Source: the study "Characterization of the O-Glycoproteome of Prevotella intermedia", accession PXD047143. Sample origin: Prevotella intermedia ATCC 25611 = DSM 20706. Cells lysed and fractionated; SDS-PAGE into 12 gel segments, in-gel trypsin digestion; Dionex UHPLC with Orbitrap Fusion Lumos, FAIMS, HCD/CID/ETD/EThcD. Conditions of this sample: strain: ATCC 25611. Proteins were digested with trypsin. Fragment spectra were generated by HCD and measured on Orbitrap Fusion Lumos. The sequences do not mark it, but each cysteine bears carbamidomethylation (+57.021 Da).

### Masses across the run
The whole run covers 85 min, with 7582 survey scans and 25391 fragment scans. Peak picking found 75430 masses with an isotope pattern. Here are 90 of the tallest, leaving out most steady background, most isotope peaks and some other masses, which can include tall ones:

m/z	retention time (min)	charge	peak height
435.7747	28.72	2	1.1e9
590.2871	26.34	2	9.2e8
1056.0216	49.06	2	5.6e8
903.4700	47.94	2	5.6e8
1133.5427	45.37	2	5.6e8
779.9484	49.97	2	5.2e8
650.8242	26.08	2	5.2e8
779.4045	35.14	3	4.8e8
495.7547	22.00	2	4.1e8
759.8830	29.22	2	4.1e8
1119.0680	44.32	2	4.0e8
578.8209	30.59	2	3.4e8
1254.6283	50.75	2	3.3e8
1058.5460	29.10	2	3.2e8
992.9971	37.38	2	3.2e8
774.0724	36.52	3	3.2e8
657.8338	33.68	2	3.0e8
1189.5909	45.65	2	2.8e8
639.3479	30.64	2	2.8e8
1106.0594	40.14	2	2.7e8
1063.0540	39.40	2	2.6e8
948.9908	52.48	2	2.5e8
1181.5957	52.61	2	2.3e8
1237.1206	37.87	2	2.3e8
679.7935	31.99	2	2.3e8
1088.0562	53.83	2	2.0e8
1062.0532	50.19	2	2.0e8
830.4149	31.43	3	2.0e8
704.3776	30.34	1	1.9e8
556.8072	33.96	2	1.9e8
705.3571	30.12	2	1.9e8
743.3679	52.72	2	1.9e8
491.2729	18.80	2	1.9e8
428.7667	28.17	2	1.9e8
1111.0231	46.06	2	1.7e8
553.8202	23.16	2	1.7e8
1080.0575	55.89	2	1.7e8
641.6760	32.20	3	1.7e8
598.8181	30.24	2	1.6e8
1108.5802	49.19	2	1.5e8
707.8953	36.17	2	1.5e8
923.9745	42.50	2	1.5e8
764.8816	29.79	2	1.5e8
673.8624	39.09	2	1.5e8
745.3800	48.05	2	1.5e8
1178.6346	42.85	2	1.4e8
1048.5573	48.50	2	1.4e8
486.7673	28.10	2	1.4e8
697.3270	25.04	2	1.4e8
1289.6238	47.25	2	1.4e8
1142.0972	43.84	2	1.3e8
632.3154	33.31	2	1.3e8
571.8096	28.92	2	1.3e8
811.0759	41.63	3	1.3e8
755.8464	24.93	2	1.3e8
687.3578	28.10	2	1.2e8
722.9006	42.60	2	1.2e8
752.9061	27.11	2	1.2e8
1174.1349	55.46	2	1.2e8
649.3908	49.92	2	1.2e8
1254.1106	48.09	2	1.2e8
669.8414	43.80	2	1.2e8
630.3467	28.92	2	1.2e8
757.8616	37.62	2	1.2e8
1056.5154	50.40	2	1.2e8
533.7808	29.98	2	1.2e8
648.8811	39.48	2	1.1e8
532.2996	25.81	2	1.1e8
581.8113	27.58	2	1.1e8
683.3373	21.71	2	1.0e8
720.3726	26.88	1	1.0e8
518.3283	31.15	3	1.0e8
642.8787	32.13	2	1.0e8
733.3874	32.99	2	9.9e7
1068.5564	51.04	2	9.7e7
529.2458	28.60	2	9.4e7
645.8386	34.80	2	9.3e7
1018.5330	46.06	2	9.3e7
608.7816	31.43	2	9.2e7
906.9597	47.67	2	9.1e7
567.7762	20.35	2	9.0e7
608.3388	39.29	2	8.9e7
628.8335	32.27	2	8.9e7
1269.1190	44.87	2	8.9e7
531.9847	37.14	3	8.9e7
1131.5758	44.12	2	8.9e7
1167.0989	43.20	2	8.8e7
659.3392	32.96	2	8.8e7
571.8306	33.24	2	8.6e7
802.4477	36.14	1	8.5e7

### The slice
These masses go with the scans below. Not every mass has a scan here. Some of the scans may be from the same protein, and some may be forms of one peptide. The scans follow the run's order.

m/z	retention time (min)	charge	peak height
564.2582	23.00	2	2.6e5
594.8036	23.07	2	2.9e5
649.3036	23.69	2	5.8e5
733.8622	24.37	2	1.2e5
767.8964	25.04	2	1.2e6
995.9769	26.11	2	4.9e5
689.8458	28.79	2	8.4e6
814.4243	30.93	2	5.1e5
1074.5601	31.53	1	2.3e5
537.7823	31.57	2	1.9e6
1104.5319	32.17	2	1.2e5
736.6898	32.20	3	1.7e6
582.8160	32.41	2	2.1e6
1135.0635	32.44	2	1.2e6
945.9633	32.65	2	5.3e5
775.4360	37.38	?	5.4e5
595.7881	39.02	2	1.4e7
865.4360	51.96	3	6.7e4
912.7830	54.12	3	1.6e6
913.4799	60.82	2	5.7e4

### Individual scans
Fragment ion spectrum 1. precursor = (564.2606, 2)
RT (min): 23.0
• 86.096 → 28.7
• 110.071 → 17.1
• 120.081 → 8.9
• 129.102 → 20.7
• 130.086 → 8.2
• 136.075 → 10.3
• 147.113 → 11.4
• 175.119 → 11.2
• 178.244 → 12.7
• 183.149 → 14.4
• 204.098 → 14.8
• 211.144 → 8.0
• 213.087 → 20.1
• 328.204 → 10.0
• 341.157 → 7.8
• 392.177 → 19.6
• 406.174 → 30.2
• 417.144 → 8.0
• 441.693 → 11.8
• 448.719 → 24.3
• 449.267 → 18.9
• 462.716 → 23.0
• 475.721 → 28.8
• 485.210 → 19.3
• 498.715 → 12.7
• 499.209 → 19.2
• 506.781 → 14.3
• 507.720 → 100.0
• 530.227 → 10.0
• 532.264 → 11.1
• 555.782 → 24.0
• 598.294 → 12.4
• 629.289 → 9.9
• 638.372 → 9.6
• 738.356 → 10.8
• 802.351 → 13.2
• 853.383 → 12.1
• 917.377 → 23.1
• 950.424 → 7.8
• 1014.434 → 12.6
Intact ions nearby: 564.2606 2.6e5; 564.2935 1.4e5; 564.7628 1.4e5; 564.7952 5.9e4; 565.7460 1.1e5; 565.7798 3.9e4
Peak labels: y2 204.098; y3 341.157; y5 485.210; y6 598.294; y8 802.351; y9 917.377; y10 1014.434; y10++ 507.720; b2 211.144; b5 530.227; b9++ 462.716; y8-CH4SO 738.356; y9-CH4SO 853.383; y10-CH4SO++ 475.721; y10-H2O++ 498.715; y10-NH3++ 499.209; a2 183.149; parent-CH4SO++ 532.264; internal PD 213.087; internal PDGM(ox) 417.144; Imm-L/I 86.096; Imm-H 110.071
Call: IPDGM(ox)ISGHAN
Estimated probability: 99%
Close rivals: none

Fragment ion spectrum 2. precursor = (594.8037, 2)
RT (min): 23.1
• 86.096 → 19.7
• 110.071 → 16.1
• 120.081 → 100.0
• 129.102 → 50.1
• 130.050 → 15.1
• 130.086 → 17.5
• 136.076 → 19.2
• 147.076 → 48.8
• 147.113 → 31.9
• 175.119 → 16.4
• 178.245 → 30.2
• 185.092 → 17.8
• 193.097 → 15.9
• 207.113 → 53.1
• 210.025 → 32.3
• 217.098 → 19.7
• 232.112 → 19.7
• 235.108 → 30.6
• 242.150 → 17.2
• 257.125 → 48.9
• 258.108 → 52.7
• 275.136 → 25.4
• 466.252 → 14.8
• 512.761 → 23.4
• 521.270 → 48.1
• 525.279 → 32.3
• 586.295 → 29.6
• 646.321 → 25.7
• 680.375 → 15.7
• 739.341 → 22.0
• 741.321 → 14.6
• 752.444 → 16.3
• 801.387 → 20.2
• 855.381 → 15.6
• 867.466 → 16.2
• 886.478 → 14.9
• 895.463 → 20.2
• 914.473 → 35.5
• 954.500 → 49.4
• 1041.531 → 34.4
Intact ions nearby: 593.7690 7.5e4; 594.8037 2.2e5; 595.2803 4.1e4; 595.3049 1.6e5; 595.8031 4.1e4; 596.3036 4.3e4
Peak labels: y1 147.076; y2 275.136; y4 525.279; y6 752.444; y7 867.466; y8 954.500; y9 1041.531; y9++ 521.270; b2 235.108; b7 801.387; b8 914.473; y1-NH3 130.050; y2-H2O 257.125; y2-NH3 258.108; b2-H2O 217.098; b6-H2O 646.321; b9-H2O++ 512.761; a2 207.113; a8 886.478; parent-NH3++ 586.295; internal LQ 242.150; Imm-L/I 86.096; Imm-H 110.071; Imm-F 120.081
Call: FSSDKVHLQQ
Estimated probability: 99%
Close rivals: none

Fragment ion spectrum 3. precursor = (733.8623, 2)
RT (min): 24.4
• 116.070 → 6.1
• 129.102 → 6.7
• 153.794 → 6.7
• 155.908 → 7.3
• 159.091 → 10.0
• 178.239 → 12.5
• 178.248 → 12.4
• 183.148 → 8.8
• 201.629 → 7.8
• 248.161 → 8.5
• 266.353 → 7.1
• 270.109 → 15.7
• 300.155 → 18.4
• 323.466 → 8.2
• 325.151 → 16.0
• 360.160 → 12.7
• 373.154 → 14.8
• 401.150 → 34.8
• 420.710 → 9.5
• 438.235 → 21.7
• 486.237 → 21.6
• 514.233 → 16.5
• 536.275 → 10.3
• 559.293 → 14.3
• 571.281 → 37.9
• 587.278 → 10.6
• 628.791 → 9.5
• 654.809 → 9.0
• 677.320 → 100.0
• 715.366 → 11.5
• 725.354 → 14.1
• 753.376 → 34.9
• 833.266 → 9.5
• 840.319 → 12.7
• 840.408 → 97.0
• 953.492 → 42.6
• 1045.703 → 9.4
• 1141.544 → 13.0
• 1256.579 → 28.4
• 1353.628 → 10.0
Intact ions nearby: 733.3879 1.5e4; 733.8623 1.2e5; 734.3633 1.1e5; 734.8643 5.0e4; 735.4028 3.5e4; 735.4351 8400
Compared with scan 1, the neutral mass is about 339.20 Da heavier. Shifted by that mass, divided by the ion's charge: scan 1's y8 to 1141.544 (y11 here), y9 to 1256.579 (y12 here), y10 to 1353.628 (y13 here), y10++ to 677.320 (y13++ here).
Peak labels: y5 559.293; y7 753.376; y8 840.408; y8++ 420.710; y9 953.492; y11 1141.544; y11++ 571.281; y12 1256.579; y12++ 628.791; y13 1353.628; y13++ 677.320; b5 514.233; a2 183.148; a5 486.237; parent-NH3++ 725.354; internal PDG 270.109; internal PDGM 401.150
Call: IPDGMISGHANQAR
Estimated probability: 99%
Close rivals: none

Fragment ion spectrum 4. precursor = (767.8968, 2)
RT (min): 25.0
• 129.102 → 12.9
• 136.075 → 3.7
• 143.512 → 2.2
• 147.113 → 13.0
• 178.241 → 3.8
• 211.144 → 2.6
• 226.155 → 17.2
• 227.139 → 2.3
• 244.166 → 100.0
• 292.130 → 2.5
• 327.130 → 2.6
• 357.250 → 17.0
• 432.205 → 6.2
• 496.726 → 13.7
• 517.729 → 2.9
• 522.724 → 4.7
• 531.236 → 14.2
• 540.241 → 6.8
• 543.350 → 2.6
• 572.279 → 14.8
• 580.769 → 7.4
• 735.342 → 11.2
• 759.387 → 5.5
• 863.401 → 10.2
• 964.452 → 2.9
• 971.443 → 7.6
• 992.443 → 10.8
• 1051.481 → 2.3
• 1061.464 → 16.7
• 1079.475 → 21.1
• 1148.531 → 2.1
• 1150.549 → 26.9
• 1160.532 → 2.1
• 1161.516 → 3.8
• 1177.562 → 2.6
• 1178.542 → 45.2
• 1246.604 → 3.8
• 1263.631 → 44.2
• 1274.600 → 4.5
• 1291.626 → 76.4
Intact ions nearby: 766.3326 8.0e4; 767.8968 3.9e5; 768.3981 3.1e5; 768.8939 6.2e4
Peak labels: y1 147.113; y2 244.166; y3 357.250; y5 543.350; b5 572.279; b6 735.342; b7 863.401; b7++ 432.205; b8 992.443; b8++ 496.726; b9 1079.475; b9++ 540.241; b10 1178.542; b11 1291.626; y1-H2O 129.102; y2-H2O 226.155; y2-NH3 227.139; b9-H2O 1061.464; b9-H2O++ 531.236; b10-H2O 1160.532; b10-NH3 1161.516; b10-H2O++ 580.769; b11-NH3 1274.600; a8 964.452; a9 1051.481; a10 1150.549; a11 1263.631; parent-NH3++ 759.387; internal LP 211.144; internal YQ 292.130; Imm-Y 136.075
Call: RQSAEYQESVLPK
Estimated probability: 99%
Close rivals: none

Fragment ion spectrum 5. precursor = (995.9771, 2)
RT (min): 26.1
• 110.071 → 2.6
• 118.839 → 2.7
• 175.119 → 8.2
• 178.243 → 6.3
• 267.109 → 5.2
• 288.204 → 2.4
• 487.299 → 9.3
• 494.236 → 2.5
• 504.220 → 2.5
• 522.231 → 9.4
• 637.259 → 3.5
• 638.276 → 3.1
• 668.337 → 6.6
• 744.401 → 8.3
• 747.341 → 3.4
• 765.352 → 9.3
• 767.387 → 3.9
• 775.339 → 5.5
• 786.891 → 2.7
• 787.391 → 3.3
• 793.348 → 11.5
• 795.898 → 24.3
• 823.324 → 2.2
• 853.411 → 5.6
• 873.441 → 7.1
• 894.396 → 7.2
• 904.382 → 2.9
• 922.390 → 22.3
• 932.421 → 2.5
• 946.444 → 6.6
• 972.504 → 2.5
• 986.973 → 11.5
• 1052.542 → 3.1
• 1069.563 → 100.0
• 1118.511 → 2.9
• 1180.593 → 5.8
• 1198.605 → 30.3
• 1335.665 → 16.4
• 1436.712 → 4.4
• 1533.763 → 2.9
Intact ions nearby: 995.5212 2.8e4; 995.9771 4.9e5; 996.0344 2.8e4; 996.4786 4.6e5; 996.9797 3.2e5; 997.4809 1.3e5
Peak labels: y1 175.119; y2 288.204; y4 487.299; y6 744.401; y7 873.441; y8 972.504; y9 1069.563; y10 1198.605; y11 1335.665; y11++ 668.337; y12 1436.712; y13 1533.763; y13++ 767.387; y14++ 795.898; y15++ 853.411; y17++ 946.444; b8 793.348; b9 922.390; b11 1118.511; y9-NH3 1052.542; y10-H2O 1180.593; y14-H2O++ 786.891; y14-NH3++ 787.391; b7-H2O 638.276; b8-H2O 775.339; b9-H2O 904.382; a8 765.352; a9 894.396; parent-H2O++ 986.973; internal HE 267.109; Imm-H 110.071
Call: VGEDGPTHEPVEQEAQIR
Estimated probability: 99%
Close rivals: none

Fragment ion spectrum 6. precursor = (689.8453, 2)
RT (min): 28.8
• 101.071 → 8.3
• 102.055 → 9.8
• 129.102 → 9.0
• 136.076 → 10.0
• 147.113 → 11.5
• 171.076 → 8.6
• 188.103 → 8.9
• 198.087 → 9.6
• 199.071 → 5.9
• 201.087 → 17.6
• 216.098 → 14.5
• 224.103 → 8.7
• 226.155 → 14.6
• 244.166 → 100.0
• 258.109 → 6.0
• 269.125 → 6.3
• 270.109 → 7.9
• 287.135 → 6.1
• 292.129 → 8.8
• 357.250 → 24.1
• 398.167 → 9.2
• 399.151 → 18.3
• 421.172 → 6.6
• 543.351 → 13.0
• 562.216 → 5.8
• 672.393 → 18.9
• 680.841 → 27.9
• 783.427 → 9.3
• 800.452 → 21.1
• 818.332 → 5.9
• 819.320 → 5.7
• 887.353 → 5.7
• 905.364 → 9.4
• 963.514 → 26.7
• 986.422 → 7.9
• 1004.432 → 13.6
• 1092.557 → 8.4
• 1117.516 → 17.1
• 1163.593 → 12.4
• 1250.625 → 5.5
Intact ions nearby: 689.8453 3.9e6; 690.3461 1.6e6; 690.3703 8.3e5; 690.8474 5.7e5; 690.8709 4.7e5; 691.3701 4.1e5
Compared with scan 4, the neutral mass is about 156.10 Da lighter. Shared peaks include that scan's y1, y2, y3 and y5.
Peak labels: y1 147.113; y2 244.166; y3 357.250; y5 543.351; y6 672.393; y7 800.452; y8 963.514; y9 1092.557; y10 1163.593; y11 1250.625; b2 216.098; b3 287.135; y1-H2O 129.102; y2-H2O 226.155; y7-NH3 783.427; b2-H2O 198.087; b2-NH3 199.071; b3-H2O 269.125; b3-NH3 270.109; b4-H2O 398.167; b4-NH3 399.151; b5-NH3 562.216; b7-H2O 818.332; b7-NH3 819.320; b8-H2O 905.364; b9-H2O 1004.432; b10-H2O 1117.516; a1 101.071; a2 188.103; parent-H2O++ 680.841; internal AE 201.087; internal QE 258.109; internal YQ 292.129; internal EYQ 421.172; Imm-E 102.055; Imm-Y 136.076
Call: QSAEYQESVLPK
Estimated probability: 99%
Close rivals: none

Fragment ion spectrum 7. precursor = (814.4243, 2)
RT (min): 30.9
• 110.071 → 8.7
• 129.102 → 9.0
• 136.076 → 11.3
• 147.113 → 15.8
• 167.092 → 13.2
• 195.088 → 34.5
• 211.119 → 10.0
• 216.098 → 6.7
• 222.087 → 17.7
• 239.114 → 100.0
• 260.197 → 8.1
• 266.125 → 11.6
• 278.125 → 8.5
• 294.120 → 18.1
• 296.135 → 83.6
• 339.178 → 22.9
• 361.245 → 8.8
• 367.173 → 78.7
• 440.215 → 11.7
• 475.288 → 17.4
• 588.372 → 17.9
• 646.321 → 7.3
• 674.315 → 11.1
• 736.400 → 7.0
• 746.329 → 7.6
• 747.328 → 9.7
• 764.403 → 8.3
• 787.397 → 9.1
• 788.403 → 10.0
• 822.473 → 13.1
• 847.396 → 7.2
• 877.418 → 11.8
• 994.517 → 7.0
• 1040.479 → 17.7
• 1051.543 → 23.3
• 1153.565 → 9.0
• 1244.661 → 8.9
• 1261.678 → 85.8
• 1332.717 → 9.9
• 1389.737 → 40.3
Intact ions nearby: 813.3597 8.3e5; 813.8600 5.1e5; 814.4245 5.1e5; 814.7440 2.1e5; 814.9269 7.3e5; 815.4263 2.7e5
Peak labels: y1 147.113; y2 260.197; y3 361.245; y4 475.288; y5 588.372; y7 822.473; y9 994.517; y10 1051.543; y12 1261.678; y13 1332.717; y14 1389.737; b2 239.114; b3 296.135; b4 367.173; b10 877.418; b11 1040.479; b12 1153.565; y1-H2O 129.102; y12-NH3 1244.661; b3-H2O 278.125; a2 211.119; a4 339.178; internal HG-CO 167.092; internal HG 195.088; internal NT 216.098; internal HGA 266.125; internal PLGGD 440.215; Imm-H 110.071; Imm-Y 136.076
Call: THGAPLGGDAYINTIK
Estimated probability: 99%
Close rivals: none

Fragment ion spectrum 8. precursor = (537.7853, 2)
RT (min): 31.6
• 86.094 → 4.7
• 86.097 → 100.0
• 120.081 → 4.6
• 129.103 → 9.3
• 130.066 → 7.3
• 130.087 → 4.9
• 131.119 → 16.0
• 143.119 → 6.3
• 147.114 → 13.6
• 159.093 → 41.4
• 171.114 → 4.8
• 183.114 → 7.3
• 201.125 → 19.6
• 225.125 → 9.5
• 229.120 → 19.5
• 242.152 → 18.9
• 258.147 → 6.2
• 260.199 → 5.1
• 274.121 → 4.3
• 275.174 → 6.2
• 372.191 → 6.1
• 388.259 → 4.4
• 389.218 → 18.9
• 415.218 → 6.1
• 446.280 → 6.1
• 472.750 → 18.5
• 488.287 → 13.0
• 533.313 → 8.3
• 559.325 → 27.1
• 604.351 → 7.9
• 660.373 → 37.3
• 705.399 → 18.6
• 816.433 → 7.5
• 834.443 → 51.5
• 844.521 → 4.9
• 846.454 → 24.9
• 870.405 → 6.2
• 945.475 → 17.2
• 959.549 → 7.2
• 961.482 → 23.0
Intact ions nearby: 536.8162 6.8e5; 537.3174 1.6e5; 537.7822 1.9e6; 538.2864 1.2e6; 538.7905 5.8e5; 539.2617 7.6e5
Peak labels: y1 147.114; y2 275.174; y3 389.218; y4 488.287; y5 559.325; y6 660.373; y7 846.454; y8 961.482; b2 229.120; y1-H2O 129.103; y1-NH3 130.087; y2-NH3 258.147; y3-NH3 372.191; y7-NH3++ 415.218; a2 201.125; internal AV-CO 143.119; internal AV 171.114; Imm-L/I 86.097; Imm-W 159.093
Call: IDWTAVNQK
Estimated probability: 90%
Close rivals: none
Probable second peptide in the scan: IQETASWLK, 2+, precursor 538.29. Ions: b2 242.152; y2 260.199; y3 446.280; y4 533.313; y5 604.351; y6 705.399; y7 834.443

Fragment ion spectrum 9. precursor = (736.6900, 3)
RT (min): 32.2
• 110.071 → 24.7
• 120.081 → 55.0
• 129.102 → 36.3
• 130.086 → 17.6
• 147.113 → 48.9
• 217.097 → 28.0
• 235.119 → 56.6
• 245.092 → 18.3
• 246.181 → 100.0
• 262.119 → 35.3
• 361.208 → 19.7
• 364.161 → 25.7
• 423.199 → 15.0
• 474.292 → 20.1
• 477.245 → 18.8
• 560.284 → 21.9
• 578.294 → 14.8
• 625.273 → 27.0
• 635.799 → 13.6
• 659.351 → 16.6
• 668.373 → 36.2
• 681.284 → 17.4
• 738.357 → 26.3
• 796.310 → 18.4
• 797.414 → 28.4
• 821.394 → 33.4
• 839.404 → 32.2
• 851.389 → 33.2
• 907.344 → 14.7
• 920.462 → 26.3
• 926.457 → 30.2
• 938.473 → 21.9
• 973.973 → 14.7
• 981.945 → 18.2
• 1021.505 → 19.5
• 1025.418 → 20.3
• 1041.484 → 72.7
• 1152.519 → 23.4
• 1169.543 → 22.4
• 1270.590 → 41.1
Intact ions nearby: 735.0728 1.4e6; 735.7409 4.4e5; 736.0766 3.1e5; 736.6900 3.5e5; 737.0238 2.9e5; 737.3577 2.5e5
Peak labels: y1 147.113; y2 246.181; y3 361.208; y4 474.292; y6 668.373; y7 797.414; y8 926.457; y9 1041.484; y10 1169.543; y11 1270.590; y11++ 635.799; y17++ 973.973; b2 262.119; b5 625.273; b6 738.357; b7 839.404; b8 938.473; b17++ 981.945; y1-H2O 129.102; y1-NH3 130.086; y10-NH3 1152.519; b2-NH3 245.092; b7-H2O 821.394; b8-H2O 920.462; b9-H2O 1021.505; internal PH 235.119; internal PHE 364.161; internal GHLD 423.199; internal PHEL 477.245; internal PHELT 578.294; Imm-H 110.071; Imm-F 120.081
Call: FNPHELTVTQDEEGHLDVK
Estimated probability: 99%
Close rivals: none

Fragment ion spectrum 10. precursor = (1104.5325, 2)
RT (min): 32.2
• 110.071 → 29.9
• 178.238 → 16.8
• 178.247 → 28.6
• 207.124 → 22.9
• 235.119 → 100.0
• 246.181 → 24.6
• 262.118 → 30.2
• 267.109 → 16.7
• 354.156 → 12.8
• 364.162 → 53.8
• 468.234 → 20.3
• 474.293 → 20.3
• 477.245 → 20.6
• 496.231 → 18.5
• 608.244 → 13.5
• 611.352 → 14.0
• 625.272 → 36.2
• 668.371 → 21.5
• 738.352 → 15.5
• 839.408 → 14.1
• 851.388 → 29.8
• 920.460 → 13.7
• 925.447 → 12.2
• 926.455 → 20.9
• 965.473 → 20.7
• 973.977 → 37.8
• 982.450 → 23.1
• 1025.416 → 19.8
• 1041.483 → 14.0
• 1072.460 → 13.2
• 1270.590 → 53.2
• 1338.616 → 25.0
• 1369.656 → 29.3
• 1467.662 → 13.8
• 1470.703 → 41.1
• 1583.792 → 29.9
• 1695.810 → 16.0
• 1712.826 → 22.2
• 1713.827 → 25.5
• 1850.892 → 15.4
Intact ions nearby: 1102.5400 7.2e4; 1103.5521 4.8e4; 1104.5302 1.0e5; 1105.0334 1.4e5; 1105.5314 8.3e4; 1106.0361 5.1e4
Same neutral mass as scan 9, in a different charge state and at about the same time. The peaks in common include scan 9's b7, y2, y4, y6, y8, y9, y11 and y17++.
Peak labels: y2 246.181; y4 474.293; y5 611.352; y6 668.371; y8 926.455; y9 1041.483; y11 1270.590; y12 1369.656; y13 1470.703; y14 1583.792; y15 1712.826; y16++ 925.447; y17++ 973.977; b2 262.118; b4 496.231; b5 625.272; b6 738.352; b7 839.408; y15-NH3 1695.810; b5-NH3 608.244; b8-H2O 920.460; a4 468.234; internal PH-CO 207.124; internal PH 235.119; internal HE 267.109; internal PHE 364.162; internal PHEL 477.245; Imm-H 110.071; y15 isotope 1713.827
Call: FNPHELTVTQDEEGHLDVK
Estimated probability: 99%
Close rivals: none

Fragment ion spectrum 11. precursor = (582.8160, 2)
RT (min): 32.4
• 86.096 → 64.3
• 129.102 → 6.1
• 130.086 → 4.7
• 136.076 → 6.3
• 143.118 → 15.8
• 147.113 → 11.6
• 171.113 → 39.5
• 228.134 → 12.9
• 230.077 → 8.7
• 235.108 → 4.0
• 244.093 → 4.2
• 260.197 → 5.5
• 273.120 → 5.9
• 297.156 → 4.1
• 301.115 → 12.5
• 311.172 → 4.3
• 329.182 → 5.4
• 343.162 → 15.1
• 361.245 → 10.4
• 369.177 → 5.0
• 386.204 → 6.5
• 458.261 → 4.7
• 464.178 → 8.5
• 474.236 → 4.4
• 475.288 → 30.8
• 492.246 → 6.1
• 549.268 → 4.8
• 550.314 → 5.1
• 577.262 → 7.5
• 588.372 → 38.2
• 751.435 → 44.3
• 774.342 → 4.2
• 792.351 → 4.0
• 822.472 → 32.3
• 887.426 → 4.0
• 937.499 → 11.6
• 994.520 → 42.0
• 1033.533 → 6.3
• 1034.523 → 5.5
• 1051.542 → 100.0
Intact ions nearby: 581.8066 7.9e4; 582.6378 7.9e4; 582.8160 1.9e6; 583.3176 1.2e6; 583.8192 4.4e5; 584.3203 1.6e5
Compared with scan 7, the neutral mass is about 463.22 Da lighter. The peaks in common include scan 7's y1, y2, y3, y4, y5, y7, y9 and y10. Moved by the same mass: scan 7's b11 to 577.262 (b6 here).
Peak labels: y1 147.113; y2 260.197; y3 361.245; y4 475.288; y5 588.372; y6 751.435; y7 822.472; y8 937.499; y9 994.520; y10 1051.542; b2 171.113; b3 228.134; b4 343.162; b6 577.262; y1-H2O 129.102; y1-NH3 130.086; y4-NH3 458.261; y10-H2O 1033.533; y10-NH3 1034.523; b9-H2O 887.426; a2 143.118; a6 549.268; internal GGD 230.077; internal AY 235.108; internal GDA 244.093; internal GGDA 301.115; internal INT-H2O 311.172; internal INT 329.182; internal YINT 492.246; Imm-L/I 86.096; Imm-Y 136.076
Call: LGGDAYINTIK
Estimated probability: 99%
Close rivals: none

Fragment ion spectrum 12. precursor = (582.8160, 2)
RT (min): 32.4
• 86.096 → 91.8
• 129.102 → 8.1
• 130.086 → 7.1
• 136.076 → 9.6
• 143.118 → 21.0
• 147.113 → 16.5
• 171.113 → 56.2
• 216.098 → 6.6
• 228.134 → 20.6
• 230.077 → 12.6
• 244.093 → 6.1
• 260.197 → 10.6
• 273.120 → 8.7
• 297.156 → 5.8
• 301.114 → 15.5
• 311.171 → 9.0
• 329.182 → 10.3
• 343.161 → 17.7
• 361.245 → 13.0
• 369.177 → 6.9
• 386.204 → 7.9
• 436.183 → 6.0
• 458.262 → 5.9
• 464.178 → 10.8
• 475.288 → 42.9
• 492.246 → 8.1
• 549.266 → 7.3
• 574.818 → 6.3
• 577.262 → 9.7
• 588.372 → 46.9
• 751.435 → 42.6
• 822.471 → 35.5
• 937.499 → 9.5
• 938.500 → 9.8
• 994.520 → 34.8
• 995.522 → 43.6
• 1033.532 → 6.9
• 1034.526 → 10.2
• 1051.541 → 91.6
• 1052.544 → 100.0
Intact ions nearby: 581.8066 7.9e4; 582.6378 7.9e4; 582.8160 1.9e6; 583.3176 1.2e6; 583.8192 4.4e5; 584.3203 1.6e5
Same precursor as scan 11 and at about the same time. The peaks in common include scan 11's y3, y4, y5, y6, y7, y8, y9 and y10.
Peak labels: y1 147.113; y2 260.197; y3 361.245; y4 475.288; y5 588.372; y6 751.435; y7 822.471; y8 937.499; y9 994.520; y10 1051.541; b2 171.113; b3 228.134; b4 343.161; b6 577.262; y1-H2O 129.102; y1-NH3 130.086; y4-NH3 458.262; y10-H2O 1033.532; a2 143.118; a6 549.266; internal NT 216.098; internal GGD 230.077; internal GDA 244.093; internal GGDA 301.114; internal INT-H2O 311.171; internal INT 329.182; internal YINT 492.246; Imm-L/I 86.096; Imm-Y 136.076; y8 isotope 938.500; y9 isotope 995.522; y10 isotope 1052.544
Call: LGGDAYINTIK
Estimated probability: 99%
Close rivals: none

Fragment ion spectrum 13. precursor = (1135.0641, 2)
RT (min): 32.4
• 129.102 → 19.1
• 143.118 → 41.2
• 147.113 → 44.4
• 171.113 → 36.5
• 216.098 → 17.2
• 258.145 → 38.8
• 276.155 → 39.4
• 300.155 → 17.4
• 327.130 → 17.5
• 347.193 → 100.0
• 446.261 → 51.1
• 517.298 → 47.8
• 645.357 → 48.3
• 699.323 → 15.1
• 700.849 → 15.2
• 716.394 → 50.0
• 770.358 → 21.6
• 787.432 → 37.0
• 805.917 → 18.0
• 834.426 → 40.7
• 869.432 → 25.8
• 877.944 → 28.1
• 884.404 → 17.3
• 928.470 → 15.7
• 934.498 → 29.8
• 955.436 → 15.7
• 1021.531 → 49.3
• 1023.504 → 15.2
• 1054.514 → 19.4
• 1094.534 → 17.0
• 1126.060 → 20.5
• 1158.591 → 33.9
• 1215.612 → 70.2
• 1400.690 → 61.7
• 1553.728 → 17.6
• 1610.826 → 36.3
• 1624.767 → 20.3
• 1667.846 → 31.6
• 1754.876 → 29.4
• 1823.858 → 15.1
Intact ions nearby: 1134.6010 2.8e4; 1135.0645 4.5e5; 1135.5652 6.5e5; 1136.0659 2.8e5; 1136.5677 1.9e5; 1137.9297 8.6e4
Peak labels: y1 147.113; y2 276.155; y3 347.193; y4 446.261; y5 517.298; y7 645.357; y8 716.394; y9 787.432; y10 934.498; y11 1021.531; y12 1158.591; y13 1215.612; y15 1400.690; y15++ 700.849; y17 1610.826; y17++ 805.917; y18 1667.846; y18++ 834.426; y19 1754.876; y19++ 877.944; y20++ 928.470; b2 171.113; b3 300.155; b9 869.432; b11 1054.514; b16 1553.728; b17 1624.767; b20 1823.858; y1-H2O 129.102; y2-H2O 258.145; a2 143.118; parent-H2O++ 1126.060; internal NT 216.098
Call: GIENTSGPLGQGHSFAAGAAVAEK
Estimated probability: 99%
Close rivals: none

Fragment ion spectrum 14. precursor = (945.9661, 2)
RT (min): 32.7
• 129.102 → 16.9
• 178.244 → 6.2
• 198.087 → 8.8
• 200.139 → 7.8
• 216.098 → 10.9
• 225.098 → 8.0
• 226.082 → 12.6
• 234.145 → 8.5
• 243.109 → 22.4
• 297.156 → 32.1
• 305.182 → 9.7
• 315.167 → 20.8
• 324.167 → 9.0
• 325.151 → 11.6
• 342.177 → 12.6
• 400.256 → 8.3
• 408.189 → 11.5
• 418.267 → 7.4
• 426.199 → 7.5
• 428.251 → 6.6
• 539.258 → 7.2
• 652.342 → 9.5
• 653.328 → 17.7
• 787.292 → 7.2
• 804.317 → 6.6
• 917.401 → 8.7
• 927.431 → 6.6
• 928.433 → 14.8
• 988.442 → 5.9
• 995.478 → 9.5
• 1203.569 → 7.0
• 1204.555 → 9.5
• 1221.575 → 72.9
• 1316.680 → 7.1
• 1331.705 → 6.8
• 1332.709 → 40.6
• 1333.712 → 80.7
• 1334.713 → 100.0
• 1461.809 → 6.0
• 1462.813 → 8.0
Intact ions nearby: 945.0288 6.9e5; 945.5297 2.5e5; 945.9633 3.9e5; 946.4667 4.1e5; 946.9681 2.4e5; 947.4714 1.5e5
Peak labels: y2 234.145; y3 305.182; y4 418.267; y9 995.478; y11 1221.575; b2 243.109; b3 342.177; y1-H2O 129.102; y4-H2O 400.256; y11-H2O 1203.569; y11-NH3 1204.555; b2-H2O 225.098; b2-NH3 226.082; b3-H2O 324.167; b3-NH3 325.151; b4-NH3 426.199; b5-H2O 539.258; b6-H2O 652.342; b6-NH3 653.328; internal NVT-H2O 297.156; internal NVT 315.167; internal VTNL 428.251
Call: QNVTNLPEGNNYELASK
Estimated probability: 90%
Close rivals: none

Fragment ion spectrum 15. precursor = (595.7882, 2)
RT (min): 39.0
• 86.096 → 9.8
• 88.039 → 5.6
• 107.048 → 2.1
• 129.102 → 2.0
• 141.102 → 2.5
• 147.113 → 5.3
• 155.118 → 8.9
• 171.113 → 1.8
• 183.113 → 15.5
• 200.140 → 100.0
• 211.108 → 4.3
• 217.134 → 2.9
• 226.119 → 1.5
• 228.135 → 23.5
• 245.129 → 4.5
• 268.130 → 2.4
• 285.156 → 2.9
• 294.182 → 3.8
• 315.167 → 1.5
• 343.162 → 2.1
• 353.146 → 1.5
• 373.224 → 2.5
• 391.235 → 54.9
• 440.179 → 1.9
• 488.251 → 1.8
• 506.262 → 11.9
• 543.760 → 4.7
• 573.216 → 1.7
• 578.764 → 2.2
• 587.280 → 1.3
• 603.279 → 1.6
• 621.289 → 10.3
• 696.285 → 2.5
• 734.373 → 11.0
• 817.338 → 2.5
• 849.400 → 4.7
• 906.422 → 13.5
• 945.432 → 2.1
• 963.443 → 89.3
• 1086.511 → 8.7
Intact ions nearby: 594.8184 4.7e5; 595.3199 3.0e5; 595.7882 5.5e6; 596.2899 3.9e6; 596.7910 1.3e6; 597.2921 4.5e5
Peak labels: y1 147.113; y2 294.182; y3 391.235; y4 506.262; y5 621.289; y6 734.373; y7 849.400; y8 906.422; y9 963.443; b2 228.135; b3 285.156; y1-H2O 129.102; y3-H2O 373.224; y4-H2O 488.251; y5-H2O 603.279; y9-H2O 945.432; b2-NH3 211.108; b3-NH3 268.130; b5-NH3 440.179; a2 200.140; parent-NH3++ 587.280; internal LG 171.113; internal PF-CO 217.134; internal PF 245.129; internal LGGD 343.162; Imm-L/I 86.096; Imm-D 88.039
Call: NLGGDIDDPFK
Estimated probability: 99%
Close rivals: none

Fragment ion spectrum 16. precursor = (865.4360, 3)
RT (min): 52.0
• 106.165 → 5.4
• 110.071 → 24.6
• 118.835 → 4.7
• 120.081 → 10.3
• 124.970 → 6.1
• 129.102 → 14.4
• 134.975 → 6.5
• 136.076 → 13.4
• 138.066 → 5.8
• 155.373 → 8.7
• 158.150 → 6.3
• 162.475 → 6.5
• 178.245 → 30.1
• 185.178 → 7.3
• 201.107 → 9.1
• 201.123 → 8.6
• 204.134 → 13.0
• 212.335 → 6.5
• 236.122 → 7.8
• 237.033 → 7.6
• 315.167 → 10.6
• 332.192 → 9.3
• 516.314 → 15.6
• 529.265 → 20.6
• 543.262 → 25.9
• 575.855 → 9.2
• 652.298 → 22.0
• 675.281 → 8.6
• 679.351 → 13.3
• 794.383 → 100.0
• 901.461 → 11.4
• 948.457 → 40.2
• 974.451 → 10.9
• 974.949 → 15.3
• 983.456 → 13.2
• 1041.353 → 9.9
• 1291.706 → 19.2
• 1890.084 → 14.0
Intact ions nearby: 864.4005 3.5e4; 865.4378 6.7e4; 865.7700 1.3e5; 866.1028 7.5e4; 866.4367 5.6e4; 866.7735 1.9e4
Peak labels: y2 204.134; y3 332.192; y5 516.314; y12 1291.706; b5 679.351; b6 794.383; b8 948.457; b9++ 543.262; b11++ 652.298; b17++ 983.456; y1-H2O 129.102; y3-NH3 315.167; b17-H2O++ 974.451; Imm-H 110.071; Imm-F 120.081; Imm-Y 136.076; b17-H2O++ isotope 974.949
Call: DRFFLDPGHMSPMLYSALALQGK
Estimated probability: 90%
Close rivals: none

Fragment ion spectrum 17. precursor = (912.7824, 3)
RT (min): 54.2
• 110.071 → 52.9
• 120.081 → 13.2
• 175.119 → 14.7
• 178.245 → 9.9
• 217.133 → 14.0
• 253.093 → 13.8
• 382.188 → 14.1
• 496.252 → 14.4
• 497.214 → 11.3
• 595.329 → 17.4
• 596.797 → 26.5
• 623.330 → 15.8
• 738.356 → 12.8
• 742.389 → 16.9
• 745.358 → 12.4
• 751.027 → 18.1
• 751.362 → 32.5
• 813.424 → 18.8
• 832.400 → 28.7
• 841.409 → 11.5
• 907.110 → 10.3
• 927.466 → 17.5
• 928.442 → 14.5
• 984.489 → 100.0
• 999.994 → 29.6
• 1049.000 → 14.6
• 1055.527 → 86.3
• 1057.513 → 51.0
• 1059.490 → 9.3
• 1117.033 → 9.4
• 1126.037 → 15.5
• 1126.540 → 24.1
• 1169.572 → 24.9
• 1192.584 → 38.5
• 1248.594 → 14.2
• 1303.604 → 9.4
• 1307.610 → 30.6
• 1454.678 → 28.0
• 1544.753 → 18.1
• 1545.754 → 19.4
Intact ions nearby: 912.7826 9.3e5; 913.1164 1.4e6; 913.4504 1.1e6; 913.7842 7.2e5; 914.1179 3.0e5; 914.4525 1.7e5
Peak labels: none made
Call: unassigned

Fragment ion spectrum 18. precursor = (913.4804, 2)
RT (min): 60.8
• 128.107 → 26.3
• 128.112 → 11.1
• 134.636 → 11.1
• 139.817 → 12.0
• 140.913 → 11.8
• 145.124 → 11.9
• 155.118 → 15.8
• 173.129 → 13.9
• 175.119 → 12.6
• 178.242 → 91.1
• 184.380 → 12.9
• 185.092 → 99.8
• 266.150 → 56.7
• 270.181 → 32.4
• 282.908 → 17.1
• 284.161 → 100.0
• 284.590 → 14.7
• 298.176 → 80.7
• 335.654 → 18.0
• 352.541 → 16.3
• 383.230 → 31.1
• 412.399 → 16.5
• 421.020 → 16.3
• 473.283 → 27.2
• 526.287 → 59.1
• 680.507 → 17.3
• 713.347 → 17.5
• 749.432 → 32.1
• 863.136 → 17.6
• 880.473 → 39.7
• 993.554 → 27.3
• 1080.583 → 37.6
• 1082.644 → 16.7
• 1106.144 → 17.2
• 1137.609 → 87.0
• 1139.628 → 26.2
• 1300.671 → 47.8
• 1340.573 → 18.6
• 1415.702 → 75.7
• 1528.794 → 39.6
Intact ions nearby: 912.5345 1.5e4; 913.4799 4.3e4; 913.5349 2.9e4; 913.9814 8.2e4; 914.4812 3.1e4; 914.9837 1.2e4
Peak labels: y1 175.119; y4 473.283; y6 749.432; y7 880.473; y8 993.554; y9 1080.583; y10 1137.609; y11 1300.671; y12 1415.702; y13 1528.794; b2 185.092; b3 298.176; b5 526.287; a3 270.181
Call: (+26)-TGIIDYGSLMYLGLQR
Estimated probability: 85%
Close rivals: none

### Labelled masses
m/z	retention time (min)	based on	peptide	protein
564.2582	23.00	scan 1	IPDGM(ox)ISGHAN	Dipeptidase (A0A2G8I7V5)
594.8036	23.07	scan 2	FSSDKVHLQQ	3-deoxy-D-manno-octulosonic acid transferase (A0A2D3NF72)
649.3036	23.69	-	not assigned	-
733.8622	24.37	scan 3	IPDGMISGHANQAR	Dipeptidase (A0A2G8I7V5)
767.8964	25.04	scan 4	RQSAEYQESVLPK	transketolase (A0A2D3L546)
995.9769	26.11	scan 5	VGEDGPTHEPVEQEAQIR	transketolase (A0A2D3L546)
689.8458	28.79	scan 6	QSAEYQESVLPK	transketolase (A0A2D3L546)
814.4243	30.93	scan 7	THGAPLGGDAYINTIK	transketolase (A0A2D3L546)
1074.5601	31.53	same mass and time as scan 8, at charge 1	IDWTAVNQK	transketolase (A0A2D3L546)
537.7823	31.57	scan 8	IDWTAVNQK	transketolase (A0A2D3L546)
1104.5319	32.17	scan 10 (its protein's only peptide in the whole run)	FNPHELTVTQDEEGHLDVK	pncB (rests on one peptide)
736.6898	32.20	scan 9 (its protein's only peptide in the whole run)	FNPHELTVTQDEEGHLDVK	pncB (rests on one peptide)
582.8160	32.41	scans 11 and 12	LGGDAYINTIK	transketolase (A0A2D3L546)
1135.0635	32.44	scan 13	GIENTSGPLGQGHSFAAGAAVAEK	transketolase (A0A2D3L546)
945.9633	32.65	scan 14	QNVTNLPEGNNYELASK	transketolase (A0A2D3L546)
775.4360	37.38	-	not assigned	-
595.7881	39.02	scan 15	NLGGDIDDPFK	transketolase (A0A2D3L546)
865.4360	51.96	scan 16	DRFFLDPGHMSPMLYSALALQGK	transketolase (A0A2D3L546)
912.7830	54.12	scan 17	not assigned	-
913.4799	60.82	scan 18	(+26)-TGIIDYGSLMYLGLQR	Dipeptidase (A0A2G8I7V5)

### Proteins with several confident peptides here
- Scans 1, 3 and 18: 3 peptides of Dipeptidase (CTI18_11465, A0A2G8I7V5). These scans cover residues 113-128 and 186-199 of its 545 residues.
- Scans 4, 5, 6, 7, 8, 11, 12, 13, 14, 15 and 16: 10 peptides of transketolase (CTM62_02205, A0A2D3L546). These scans cover residues 61-83, 110-133, 263-289, 341-349, 466-483, 530-546 and 599-611 of its 671 residues.